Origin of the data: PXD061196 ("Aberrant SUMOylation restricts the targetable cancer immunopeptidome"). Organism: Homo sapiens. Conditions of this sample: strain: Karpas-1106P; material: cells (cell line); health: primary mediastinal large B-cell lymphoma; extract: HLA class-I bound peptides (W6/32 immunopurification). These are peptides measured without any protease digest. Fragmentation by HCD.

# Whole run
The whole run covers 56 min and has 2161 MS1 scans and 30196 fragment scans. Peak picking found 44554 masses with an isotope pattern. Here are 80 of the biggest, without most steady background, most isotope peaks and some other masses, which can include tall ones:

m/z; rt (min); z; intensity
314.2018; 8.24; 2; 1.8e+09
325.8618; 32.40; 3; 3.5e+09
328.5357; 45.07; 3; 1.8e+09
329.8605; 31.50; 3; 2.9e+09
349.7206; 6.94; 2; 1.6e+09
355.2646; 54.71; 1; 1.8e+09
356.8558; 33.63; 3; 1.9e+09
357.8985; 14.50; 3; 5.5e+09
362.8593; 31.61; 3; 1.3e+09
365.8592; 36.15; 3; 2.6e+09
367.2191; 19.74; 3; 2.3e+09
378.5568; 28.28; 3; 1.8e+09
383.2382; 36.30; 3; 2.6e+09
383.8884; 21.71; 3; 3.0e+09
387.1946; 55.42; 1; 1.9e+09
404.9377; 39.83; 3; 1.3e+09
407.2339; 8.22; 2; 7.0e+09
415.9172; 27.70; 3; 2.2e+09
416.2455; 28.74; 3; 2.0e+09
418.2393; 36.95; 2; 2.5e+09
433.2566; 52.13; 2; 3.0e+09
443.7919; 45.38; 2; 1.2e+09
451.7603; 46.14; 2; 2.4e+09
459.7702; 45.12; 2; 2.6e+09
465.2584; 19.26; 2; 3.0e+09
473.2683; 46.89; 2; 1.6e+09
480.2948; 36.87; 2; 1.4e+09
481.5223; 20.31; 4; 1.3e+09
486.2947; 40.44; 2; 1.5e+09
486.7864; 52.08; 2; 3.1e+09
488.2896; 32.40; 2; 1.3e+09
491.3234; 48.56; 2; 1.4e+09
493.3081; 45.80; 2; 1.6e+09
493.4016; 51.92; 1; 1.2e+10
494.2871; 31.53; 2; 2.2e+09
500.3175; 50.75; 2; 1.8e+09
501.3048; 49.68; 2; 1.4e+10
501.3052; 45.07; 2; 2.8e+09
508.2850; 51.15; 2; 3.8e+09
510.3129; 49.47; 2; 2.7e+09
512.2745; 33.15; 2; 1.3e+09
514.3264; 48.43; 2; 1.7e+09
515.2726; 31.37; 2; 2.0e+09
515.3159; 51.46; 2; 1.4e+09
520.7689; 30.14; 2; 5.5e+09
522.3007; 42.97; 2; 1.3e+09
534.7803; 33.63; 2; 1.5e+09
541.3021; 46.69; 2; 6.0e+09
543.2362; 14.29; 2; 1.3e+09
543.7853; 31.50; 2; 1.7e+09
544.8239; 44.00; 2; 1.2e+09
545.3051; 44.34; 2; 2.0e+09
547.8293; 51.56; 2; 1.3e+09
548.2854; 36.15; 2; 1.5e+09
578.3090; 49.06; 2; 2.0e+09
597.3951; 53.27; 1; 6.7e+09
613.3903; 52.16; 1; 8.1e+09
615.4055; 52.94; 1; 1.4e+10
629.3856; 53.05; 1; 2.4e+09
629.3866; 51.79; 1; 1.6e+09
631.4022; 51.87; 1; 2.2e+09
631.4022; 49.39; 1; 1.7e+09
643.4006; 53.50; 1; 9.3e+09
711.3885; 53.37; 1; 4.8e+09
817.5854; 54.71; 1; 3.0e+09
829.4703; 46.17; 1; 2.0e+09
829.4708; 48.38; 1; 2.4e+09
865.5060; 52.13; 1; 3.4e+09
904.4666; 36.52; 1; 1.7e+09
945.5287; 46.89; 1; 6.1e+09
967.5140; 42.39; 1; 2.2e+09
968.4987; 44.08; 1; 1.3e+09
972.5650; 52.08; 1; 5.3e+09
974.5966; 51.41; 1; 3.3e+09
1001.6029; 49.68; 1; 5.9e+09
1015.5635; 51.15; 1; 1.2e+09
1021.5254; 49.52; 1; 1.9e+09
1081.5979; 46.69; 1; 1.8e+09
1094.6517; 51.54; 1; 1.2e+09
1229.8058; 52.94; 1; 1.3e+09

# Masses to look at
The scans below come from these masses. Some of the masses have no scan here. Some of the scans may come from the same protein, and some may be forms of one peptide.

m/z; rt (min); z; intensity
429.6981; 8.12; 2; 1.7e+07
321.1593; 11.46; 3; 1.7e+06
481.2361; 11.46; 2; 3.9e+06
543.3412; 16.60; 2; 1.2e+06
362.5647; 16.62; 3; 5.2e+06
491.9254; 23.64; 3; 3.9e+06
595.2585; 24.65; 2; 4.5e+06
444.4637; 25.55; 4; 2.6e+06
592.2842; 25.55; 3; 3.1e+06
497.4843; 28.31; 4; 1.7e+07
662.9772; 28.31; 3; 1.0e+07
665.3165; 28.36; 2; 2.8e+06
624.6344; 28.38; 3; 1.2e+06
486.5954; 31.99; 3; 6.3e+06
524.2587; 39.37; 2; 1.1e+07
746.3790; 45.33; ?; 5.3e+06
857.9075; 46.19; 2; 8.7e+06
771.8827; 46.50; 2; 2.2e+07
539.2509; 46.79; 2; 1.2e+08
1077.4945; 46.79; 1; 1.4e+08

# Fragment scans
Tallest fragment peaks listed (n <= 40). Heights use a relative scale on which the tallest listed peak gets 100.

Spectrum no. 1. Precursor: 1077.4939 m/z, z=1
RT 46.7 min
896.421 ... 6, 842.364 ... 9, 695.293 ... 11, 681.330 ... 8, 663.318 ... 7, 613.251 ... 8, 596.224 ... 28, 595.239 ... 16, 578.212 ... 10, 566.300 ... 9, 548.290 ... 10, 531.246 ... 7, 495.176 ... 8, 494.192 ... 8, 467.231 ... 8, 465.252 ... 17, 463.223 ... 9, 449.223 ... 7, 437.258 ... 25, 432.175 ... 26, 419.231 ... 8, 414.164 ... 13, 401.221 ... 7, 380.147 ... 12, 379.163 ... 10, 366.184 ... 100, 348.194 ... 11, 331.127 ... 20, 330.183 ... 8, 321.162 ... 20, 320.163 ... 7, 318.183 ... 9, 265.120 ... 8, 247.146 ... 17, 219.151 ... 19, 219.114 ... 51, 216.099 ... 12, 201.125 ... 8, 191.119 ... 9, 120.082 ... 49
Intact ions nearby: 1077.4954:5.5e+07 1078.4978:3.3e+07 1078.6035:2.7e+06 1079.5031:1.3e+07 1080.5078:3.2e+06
Peak labels:
613.251,y5
219.114,b2
366.184,b3
465.252,b4
566.300,b5
681.330,b6
896.421,b8
265.120,y2-H2O
379.163,y3-H2O
494.192,y4-H2O
495.176,y4-NH3
595.239,y5-H2O
596.224,y5-NH3
695.293,y6-NH3
842.364,y7-NH3
548.290,b5-H2O
663.318,b6-H2O
191.119,a2
437.258,a4
201.125,VT internal
216.099,NT internal
219.151,FV-CO internal
247.146,FV internal
318.183,AFV internal
330.183,FVT-H2O internal
331.127,TDN internal
348.194,FVT internal
419.231,AFVT internal
432.175,TDNT internal
463.223,FVTD internal
120.082,imm F
Possible peptides:
1. FAFVTDNTY | 99%

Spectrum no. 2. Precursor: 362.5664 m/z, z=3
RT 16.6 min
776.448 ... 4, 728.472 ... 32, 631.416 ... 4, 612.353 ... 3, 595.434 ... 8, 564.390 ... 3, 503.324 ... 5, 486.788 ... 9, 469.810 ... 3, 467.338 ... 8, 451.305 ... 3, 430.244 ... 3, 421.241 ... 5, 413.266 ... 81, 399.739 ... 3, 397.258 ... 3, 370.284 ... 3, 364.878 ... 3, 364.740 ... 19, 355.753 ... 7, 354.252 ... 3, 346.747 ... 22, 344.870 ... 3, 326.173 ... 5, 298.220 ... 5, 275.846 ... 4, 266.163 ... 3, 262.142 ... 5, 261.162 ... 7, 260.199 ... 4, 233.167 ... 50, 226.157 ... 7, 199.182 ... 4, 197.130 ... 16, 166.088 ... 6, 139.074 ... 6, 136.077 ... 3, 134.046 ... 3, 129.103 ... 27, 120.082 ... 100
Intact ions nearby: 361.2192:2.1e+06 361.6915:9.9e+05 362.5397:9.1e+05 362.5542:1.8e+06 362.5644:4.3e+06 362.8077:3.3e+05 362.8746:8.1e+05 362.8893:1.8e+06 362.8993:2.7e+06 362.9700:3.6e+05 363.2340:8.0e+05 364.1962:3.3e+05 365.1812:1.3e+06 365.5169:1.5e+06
Peak labels:
134.046,y1
262.142,y2
503.324,y4
631.416,y5
728.472,y6
364.740,y6++
413.266,y7++
275.846,y7+++
469.810,y8++
261.162,b2
233.167,a2
226.157,PK internal
354.252,PKK internal
370.284,KKI internal
451.305,PPKK internal
467.338,PKKI internal
564.390,PPKKI internal
595.434,PKKIK internal
120.082,imm F
Possible peptides:
1. FLPPKKIKD | 90%

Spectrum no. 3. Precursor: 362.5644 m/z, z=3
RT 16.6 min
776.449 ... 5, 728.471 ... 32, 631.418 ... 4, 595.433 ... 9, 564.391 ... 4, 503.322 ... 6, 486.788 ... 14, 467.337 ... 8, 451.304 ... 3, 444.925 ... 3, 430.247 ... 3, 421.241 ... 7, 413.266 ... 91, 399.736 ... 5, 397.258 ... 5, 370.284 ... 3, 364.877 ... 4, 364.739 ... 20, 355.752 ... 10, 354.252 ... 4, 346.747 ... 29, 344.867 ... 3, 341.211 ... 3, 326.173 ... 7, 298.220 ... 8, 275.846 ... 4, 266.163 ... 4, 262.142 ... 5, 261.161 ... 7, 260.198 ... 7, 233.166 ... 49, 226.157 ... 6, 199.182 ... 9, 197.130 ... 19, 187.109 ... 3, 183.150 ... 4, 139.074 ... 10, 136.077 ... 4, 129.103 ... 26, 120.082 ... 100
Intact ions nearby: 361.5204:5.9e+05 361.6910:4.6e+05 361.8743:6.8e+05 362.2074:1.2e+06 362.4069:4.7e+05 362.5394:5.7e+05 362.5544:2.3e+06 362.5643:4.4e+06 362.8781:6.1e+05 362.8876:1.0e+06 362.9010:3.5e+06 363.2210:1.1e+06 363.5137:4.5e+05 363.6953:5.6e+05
The same precursor as scan 2 and at about the same time. Recurring here: that scan's b2, y2, y4, y5, y6, y6++, y7++ and y7+++.
Peak labels:
262.142,y2
503.322,y4
631.418,y5
728.471,y6
364.739,y6++
413.266,y7++
275.846,y7+++
261.161,b2
233.166,a2
226.157,PK internal
354.252,PKK internal
370.284,KKI internal
451.304,PPKK internal
467.337,PKKI internal
564.391,PPKKI internal
595.433,PKKIK internal
120.082,imm F
Possible peptides:
1. FLPPKKIKD | 99%

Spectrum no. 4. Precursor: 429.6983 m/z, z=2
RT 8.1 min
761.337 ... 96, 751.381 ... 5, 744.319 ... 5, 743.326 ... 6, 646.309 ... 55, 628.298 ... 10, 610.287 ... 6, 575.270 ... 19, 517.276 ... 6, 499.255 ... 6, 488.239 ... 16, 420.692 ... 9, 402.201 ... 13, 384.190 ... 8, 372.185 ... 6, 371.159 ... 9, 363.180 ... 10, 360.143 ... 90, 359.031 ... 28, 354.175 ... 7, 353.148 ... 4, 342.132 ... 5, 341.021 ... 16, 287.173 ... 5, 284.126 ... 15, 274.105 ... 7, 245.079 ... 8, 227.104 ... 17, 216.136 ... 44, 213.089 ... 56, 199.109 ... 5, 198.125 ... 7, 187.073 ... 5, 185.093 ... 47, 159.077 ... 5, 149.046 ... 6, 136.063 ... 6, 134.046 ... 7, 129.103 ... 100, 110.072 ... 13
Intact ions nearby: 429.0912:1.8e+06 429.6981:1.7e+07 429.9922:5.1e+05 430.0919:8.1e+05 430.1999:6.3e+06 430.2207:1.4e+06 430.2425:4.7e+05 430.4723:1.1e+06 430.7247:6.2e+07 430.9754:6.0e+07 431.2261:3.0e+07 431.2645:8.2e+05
Peak labels:
134.046,y1
360.143,y3
488.239,y4
575.270,y5
646.309,y6
761.337,y7
213.089,b2
284.126,b3
371.159,b4
499.255,b5
363.180,b7++
245.079,y2-H2O
342.132,y3-H2O
628.298,y6-H2O
743.326,y7-H2O
353.148,b4-H2O
354.175,b7-H2O++
185.093,a2
420.692,parent-H2O++
159.077,AS internal
187.073,DA internal
198.125,SK-H2O internal
199.109,PE-CO internal
216.136,SK internal
227.104,PE internal
274.105,DAS internal
287.173,ASK internal
402.201,DASK internal
Possible peptides:
1. PDASKPED | 98%

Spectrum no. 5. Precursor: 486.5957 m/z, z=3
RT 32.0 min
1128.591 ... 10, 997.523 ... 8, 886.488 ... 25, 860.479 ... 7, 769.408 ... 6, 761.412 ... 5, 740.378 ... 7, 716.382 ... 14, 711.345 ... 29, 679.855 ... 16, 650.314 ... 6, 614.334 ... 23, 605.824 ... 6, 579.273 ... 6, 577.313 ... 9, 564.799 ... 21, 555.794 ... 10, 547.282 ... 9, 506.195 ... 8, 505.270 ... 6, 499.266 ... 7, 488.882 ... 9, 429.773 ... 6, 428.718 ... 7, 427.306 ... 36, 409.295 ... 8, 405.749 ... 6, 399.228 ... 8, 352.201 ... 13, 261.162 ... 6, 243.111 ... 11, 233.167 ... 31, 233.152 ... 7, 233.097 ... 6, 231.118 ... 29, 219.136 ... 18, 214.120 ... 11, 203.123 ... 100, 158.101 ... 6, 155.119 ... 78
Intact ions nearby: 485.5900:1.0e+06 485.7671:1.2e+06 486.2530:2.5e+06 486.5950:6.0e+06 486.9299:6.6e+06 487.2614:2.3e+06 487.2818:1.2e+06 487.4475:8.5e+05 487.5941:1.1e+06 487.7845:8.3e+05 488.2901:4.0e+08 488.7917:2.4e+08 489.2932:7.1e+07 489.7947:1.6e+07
Peak labels:
219.136,y2
716.382,y6
886.488,y8
1128.591,y10
564.799,y10++
614.334,y11++
679.855,y12++
231.118,b2
997.523,y9-NH3
499.266,y9-NH3++
555.794,y10-H2O++
605.824,y11-NH3++
203.123,a2
214.120,VN internal
233.097,MT internal
243.111,NQ internal
Possible peptides:
1. VMVNQGLTKHMTV | 99%

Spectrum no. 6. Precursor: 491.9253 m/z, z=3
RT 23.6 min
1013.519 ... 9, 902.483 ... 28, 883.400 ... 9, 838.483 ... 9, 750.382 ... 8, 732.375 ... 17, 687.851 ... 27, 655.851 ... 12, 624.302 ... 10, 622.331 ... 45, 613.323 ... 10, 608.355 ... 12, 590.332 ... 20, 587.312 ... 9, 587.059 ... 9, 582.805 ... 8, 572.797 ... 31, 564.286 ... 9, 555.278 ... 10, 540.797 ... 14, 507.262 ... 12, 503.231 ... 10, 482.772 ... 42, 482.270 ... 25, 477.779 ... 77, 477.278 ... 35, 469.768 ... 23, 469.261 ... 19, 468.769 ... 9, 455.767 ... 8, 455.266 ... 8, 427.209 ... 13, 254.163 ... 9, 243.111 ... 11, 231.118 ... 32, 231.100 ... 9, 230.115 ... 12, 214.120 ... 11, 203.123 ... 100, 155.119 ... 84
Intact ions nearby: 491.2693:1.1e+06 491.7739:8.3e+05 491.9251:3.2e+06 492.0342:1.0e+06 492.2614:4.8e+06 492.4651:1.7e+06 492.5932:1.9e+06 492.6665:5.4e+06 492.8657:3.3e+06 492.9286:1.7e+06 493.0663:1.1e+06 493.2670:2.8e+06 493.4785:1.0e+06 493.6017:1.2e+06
Relative to scan 5, the neutral mass is about 15.99 Da heavier. The peaks in common include that scan's b2. Moved by the same mass, divided by the ion's charge: that scan's y6 to 732.375, y8 to 902.483, y10++ to 572.797, y11++ to 622.331, y12++ to 687.851.
Peak labels:
503.231,y4
732.375,y6
902.483,y8
572.797,y10++
622.331,y11++
687.851,y12++
231.118,b2
243.111,y4-H2O++
838.483,y8-CH4SO
1013.519,y9-NH3
507.262,y9-NH3++
540.797,y10-CH4SO++
564.286,y10-NH3++
590.332,y11-CH4SO++
655.851,y12-CH4SO++
203.123,a2
214.120,VN internal
Possible peptides:
1. VMVNQGLTKHM[Oxidation]TV | 99%

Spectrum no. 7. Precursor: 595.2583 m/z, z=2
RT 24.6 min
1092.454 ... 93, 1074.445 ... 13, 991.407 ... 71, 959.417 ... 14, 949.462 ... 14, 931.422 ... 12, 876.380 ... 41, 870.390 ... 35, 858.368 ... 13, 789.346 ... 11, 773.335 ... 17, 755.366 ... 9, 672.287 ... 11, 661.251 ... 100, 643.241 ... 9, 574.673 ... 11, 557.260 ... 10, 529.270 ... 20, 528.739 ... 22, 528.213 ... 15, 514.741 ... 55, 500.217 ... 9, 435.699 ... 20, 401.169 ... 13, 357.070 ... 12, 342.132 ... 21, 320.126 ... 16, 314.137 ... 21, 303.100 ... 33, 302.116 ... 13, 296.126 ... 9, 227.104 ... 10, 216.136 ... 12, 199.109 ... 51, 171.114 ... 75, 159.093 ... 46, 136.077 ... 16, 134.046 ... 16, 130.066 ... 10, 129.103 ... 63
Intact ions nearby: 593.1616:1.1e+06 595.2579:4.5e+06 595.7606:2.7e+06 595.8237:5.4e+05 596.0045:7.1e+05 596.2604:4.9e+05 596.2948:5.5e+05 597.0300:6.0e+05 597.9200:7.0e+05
Peak labels:
134.046,y1
320.126,y2
661.251,y5
789.346,y6
876.380,y7
991.407,y8
1092.454,y9
199.109,b2
314.137,b3
401.169,b4
529.270,b5
755.366,b7
870.390,b8
435.699,b8++
528.739,b9++
302.116,y2-H2O
643.241,y5-H2O
858.368,y7-H2O
1074.445,y9-H2O
296.126,b3-H2O
171.114,a2
216.136,SK internal
227.104,PE internal
342.132,PED internal
528.213,PEDW internal
159.093,imm W
Possible peptides:
1. PTDSKPEDWD | 99%

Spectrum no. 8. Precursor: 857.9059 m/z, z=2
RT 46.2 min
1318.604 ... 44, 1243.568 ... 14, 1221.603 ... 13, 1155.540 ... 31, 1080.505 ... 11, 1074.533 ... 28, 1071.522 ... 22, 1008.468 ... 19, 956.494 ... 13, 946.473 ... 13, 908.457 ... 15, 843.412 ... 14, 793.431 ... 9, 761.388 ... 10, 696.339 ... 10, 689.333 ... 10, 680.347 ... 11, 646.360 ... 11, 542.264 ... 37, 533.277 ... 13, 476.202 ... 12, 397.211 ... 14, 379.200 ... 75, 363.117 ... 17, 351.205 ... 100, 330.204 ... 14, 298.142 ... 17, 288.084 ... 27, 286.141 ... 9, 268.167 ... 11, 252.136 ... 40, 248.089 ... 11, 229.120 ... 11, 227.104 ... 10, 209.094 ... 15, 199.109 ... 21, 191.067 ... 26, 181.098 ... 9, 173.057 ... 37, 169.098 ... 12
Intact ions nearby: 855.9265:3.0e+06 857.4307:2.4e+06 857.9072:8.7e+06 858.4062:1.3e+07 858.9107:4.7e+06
Peak labels:
191.067,y2
248.089,y3
363.117,y4
476.202,y5
1008.468,y9
1155.540,y10
1318.604,y11
227.104,b2
298.142,b3
397.211,b4
173.057,y2-H2O
209.094,b2-H2O
379.200,b4-H2O
542.264,b5-H2O
689.333,b6-H2O
946.473,b8-H2O
1074.533,b9-H2O
1221.603,b10-H2O
199.109,a2
169.098,PA internal
229.120,LD internal
268.167,PAV internal
286.141,LDG internal
288.084,DGD internal
533.277,FKEQ internal
Possible peptides:
1. EPAVYFKEQFLDGDG | 99%

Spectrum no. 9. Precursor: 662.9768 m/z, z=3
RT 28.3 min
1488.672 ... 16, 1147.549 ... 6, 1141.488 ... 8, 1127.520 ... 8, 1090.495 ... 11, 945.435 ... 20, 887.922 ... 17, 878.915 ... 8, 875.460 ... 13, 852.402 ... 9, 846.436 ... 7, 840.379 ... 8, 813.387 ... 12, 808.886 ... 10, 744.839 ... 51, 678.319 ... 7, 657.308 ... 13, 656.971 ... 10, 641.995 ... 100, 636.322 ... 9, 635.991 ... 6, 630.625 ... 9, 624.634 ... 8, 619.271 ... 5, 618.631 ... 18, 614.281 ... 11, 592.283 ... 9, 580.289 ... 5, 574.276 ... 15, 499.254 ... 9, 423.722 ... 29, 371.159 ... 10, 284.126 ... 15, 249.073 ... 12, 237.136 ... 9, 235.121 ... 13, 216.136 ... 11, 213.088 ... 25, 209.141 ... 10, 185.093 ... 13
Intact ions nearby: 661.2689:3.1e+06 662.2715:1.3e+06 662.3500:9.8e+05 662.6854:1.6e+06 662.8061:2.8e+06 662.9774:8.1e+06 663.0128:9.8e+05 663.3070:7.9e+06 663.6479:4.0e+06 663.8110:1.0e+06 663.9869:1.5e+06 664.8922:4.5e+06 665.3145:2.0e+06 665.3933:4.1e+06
Against scan 4, this peptide measures about 1128.53 Da heavier. The peaks in common include that scan's b2, b3, b4 and b5. Moved by the same mass: that scan's y3 to 1488.672 (y12 here).
Peak labels:
249.073,y2
846.436,y7
423.722,y7++
1147.549,y9
574.276,y9++
1488.672,y12
744.839,y12++
808.886,y13++
852.402,y14++
887.922,y15++
592.283,y15+++
945.435,y16++
630.625,y16+++
213.088,b2
284.126,b3
371.159,b4
499.254,b5
840.379,b8
1141.488,b10
813.387,b14++
878.915,y15-H2O++
185.093,a2
656.971,parent-H2O+++
657.308,parent-NH3+++
216.136,SK internal
Possible peptides:
1. PDASKPEDWDERAKIDD | 99%

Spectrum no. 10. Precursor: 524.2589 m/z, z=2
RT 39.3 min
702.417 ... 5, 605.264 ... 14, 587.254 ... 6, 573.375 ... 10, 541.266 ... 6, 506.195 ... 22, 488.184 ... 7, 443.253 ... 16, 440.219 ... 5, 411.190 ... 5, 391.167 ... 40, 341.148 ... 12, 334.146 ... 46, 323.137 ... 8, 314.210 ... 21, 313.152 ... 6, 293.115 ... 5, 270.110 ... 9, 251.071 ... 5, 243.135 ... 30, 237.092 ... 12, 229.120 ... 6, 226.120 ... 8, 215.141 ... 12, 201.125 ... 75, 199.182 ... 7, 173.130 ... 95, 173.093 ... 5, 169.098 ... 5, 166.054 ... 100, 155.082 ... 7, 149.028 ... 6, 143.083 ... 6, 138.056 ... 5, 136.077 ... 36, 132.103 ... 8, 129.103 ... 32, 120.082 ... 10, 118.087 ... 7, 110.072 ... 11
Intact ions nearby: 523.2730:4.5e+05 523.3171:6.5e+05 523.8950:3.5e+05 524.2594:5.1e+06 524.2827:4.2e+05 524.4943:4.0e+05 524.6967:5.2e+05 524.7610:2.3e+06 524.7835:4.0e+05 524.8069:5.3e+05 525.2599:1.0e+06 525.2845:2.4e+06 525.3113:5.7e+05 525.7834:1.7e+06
Peak labels:
166.054,y1
237.092,y2
334.146,y3
391.167,y4
506.195,y5
605.264,y6
201.125,b2
314.210,b3
443.253,b4
173.093,y2-CH4SO
488.184,y5-H2O
541.266,y6-CH4SO
587.254,y6-H2O
173.130,a2
155.082,GP internal
169.098,PA internal
215.141,LE-CO internal
226.120,GPA internal
229.120,EV internal
243.135,LE internal
270.110,DGP internal
341.148,DGPA internal
Possible peptides:
1. SLLEVDGPAM[Oxidation] | 99%

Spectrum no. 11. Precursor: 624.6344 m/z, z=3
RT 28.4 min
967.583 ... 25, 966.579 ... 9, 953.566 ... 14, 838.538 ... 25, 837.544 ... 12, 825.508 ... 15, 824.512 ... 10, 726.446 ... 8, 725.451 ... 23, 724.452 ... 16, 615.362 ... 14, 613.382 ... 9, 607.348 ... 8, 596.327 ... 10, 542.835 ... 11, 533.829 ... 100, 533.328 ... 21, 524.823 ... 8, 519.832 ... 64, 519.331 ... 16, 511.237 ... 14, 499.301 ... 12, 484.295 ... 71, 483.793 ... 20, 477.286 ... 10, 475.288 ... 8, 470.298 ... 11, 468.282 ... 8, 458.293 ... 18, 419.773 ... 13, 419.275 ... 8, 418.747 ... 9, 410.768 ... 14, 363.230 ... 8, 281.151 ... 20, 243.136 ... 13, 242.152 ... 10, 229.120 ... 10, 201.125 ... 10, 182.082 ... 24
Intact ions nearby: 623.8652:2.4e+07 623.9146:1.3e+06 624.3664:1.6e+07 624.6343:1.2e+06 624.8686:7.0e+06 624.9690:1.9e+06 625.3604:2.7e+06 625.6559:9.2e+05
Peak labels:
229.120,y2-H2O
Possible peptides:
1. PDASKPEDWDERAKID | 60%

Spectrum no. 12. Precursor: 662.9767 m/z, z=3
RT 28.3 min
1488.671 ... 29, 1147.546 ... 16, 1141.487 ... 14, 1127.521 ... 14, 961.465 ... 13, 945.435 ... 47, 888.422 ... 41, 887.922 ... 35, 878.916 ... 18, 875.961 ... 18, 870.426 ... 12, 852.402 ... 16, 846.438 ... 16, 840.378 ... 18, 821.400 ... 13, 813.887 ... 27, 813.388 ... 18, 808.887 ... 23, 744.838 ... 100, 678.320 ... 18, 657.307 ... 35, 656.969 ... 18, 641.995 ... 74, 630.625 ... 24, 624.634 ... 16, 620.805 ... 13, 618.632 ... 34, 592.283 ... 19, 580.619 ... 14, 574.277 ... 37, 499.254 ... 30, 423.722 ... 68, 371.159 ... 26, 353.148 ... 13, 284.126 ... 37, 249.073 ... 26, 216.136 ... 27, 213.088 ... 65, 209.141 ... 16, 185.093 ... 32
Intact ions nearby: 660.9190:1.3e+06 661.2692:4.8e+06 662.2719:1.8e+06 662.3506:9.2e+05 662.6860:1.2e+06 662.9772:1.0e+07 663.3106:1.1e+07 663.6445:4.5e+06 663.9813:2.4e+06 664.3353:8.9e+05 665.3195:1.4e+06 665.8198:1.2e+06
The same precursor as scan 9 and at about the same time. Shared peaks include that scan's y12, y12++, y13++, y14++, y15++, y15+++, y16++ and y16+++.
Peak labels:
249.073,y2
846.438,y7
423.722,y7++
961.465,y8
1147.546,y9
574.277,y9++
1488.671,y12
744.838,y12++
808.887,y13++
852.402,y14++
887.922,y15++
592.283,y15+++
945.435,y16++
630.625,y16+++
213.088,b2
284.126,b3
371.159,b4
499.254,b5
840.378,b8
1141.487,b10
813.388,b14++
878.916,y15-H2O++
353.148,b4-H2O
185.093,a2
656.969,parent-H2O+++
657.307,parent-NH3+++
216.136,SK internal
813.887,b14++ 13C
888.422,y15++ 13C
Possible peptides:
1. PDASKPEDWDERAKIDD | 99%

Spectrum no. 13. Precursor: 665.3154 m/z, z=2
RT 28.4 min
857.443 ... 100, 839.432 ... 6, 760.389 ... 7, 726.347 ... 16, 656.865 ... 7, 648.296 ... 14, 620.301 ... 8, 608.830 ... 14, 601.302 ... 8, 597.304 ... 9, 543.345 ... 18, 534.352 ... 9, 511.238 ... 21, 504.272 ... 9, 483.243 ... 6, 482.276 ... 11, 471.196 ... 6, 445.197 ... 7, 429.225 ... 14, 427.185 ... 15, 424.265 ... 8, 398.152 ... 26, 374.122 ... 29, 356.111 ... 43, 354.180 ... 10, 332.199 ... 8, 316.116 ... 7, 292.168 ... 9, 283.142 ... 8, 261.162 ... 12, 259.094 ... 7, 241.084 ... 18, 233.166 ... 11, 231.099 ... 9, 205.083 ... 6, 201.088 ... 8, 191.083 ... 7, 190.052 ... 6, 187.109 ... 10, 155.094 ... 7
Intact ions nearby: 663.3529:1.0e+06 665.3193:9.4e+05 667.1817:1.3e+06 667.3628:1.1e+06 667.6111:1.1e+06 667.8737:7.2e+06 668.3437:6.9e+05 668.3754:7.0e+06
Peak labels:
504.272,y4
760.389,y7
857.443,y8
429.225,y8++
259.094,b2
374.122,b3
839.432,y8-H2O
241.084,b2-H2O
356.111,b3-H2O
231.099,a2
283.142,PGQ internal
354.180,PGQA internal
482.276,PGQAK internal
597.304,PGQAKD internal
Possible peptides:
1. EEDVPGQAKDEL | 90%

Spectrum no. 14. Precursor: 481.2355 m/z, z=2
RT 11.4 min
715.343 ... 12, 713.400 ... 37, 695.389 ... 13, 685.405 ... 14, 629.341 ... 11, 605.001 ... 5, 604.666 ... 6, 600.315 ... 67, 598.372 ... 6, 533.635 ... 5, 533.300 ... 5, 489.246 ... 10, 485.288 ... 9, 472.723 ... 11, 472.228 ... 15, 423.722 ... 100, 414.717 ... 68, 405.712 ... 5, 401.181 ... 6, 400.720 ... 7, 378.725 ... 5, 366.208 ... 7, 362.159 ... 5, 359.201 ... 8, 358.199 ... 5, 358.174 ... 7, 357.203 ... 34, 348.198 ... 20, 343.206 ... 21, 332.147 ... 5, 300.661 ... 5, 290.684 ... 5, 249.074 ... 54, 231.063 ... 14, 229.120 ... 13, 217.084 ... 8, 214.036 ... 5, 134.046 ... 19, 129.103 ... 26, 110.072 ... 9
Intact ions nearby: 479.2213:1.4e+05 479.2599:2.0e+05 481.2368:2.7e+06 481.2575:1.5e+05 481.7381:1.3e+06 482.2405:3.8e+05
Compared with scan 12, this peptide measures about 1025.45 Da lighter. The peaks in common include that scan's y2 and y7++. Shifted by that mass, divided by the ion's charge: that scan's b14++ to 300.661 (b5++ here).
Peak labels:
134.046,y1
249.074,y2
362.159,y3
359.201,y6++
423.722,y7++
401.181,b3
600.315,b5
300.661,b5++
713.400,b6
357.203,b6++
414.717,b7++
231.063,y2-H2O
695.389,b6-H2O
348.198,b6-H2O++
405.712,b7-H2O++
217.084,a2
685.405,a6
472.228,parent-H2O++
472.723,parent-NH3++
229.120,ID internal
485.288,ERAK internal
Possible peptides:
1. DERAKIDD | 95%

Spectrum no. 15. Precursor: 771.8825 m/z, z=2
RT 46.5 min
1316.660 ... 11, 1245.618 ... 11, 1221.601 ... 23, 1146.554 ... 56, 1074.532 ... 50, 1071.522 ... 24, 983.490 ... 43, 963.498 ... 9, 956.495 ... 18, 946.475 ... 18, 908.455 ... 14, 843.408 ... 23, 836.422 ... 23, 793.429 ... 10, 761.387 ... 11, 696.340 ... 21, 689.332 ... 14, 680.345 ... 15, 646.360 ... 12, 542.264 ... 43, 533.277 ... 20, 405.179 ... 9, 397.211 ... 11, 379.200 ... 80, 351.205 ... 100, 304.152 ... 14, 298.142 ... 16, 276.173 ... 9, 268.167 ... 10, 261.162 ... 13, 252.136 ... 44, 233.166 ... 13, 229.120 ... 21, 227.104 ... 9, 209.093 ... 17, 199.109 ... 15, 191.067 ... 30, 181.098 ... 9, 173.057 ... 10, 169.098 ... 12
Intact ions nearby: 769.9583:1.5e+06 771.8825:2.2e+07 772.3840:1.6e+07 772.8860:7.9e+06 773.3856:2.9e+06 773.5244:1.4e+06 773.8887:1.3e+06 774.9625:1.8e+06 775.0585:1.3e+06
Relative to scan 8, this peptide measures about 172.05 Da lighter. Recurring here: that scan's b2, b3, b4 and y2. Moved by the same mass: that scan's y5 to 304.152 (y3 here), y9 to 836.422 (y7 here), y10 to 983.490 (y8 here), y11 to 1146.554 (y9 here).
Peak labels:
191.067,y2
304.152,y3
836.422,y7
983.490,y8
1146.554,y9
1245.618,y10
1316.660,y11
227.104,b2
298.142,b3
397.211,b4
173.057,y2-H2O
209.093,b2-H2O
379.200,b4-H2O
542.264,b5-H2O
689.332,b6-H2O
946.475,b8-H2O
1074.532,b9-H2O
1221.601,b10-H2O
199.109,a2
169.098,PA internal
229.120,LD internal
233.166,FL-CO internal
261.162,FL internal
268.167,PAV internal
276.173,FK internal
405.179,EQF internal
533.277,FKEQ internal
Possible peptides:
1. EPAVYFKEQFLDG | 99%

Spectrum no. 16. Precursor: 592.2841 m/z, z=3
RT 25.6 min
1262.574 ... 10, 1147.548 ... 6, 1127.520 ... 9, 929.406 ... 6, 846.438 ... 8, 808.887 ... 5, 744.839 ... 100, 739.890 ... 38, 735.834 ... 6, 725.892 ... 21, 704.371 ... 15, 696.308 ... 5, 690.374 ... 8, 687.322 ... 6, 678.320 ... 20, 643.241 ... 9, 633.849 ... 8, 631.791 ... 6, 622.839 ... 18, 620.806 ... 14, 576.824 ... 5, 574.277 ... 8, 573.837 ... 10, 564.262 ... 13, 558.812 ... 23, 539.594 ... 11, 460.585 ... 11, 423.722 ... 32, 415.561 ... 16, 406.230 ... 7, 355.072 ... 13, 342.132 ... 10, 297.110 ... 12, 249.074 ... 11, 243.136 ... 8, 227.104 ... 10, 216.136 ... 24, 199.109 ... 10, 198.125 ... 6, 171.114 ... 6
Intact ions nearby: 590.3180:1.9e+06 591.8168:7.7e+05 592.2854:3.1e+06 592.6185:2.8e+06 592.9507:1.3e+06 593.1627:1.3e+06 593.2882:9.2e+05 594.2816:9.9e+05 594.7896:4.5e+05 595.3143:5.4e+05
Relative to scan 12, the neutral mass is about 212.08 Da lighter. Shared peaks include scan 12's y2, y7, y7++, y9, y9++, y12++ and y13++. Shifted by that mass: that scan's b10 to 929.406 (b8 here).
Peak labels:
249.074,y2
846.438,y7
423.722,y7++
1147.548,y9
574.277,y9++
1262.574,y10
631.791,y10++
696.308,y11++
744.839,y12++
808.887,y13++
539.594,y13+++
929.406,b8
735.834,y12-H2O++
342.132,PED internal
643.241,PEDWD internal
Possible peptides:
1. ASKPEDWDERAKIDD | 99%

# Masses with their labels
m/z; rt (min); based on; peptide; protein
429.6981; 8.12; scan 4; PDASKPED; CALR
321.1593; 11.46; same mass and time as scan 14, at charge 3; DERAKIDD; CALR
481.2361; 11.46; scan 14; DERAKIDD; CALR
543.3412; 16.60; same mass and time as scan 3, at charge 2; FLPPKKIKD; CALR
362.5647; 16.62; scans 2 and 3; FLPPKKIKD; CALR
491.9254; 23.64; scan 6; VMVNQGLTKHM[Oxidation]TV; CCNB1
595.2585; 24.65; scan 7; PTDSKPEDWD; CALR
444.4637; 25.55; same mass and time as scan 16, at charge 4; ASKPEDWDERAKIDD; CALR
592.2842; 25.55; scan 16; ASKPEDWDERAKIDD; CALR
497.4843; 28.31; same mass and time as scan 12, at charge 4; PDASKPEDWDERAKIDD; CALR
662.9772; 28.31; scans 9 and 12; PDASKPEDWDERAKIDD; CALR
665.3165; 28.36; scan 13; EEDVPGQAKDEL; CALR
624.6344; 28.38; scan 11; PDASKPEDWDERAKID (uncertain); CALR, if the peptide is right
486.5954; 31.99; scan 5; VMVNQGLTKHMTV; CCNB1
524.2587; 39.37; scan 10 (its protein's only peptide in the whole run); SLLEVDGPAM[Oxidation]; CFLAR (rests on one peptide)
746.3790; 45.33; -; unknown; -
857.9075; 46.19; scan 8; EPAVYFKEQFLDGDG; CALR
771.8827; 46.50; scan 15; EPAVYFKEQFLDG; CALR
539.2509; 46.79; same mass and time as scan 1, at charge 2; FAFVTDNTY; CCNB1
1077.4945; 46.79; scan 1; FAFVTDNTY; CCNB1

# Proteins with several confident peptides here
- Scans 1, 5 and 6: 2 peptides of G2/mitotic-specific cyclin-B1 (CCNB1, P14635). These scans cover residues 269-277 and 388-400 of its 433 residues.
- Scans 2, 3, 4, 7, 8, 9, 12, 13, 14, 15 and 16: 9 peptides of Calreticulin (CALR, P27797). These scans cover residues 18-32, 202-237 and 406-417 of its 417 residues. Scan 11 may belong here too.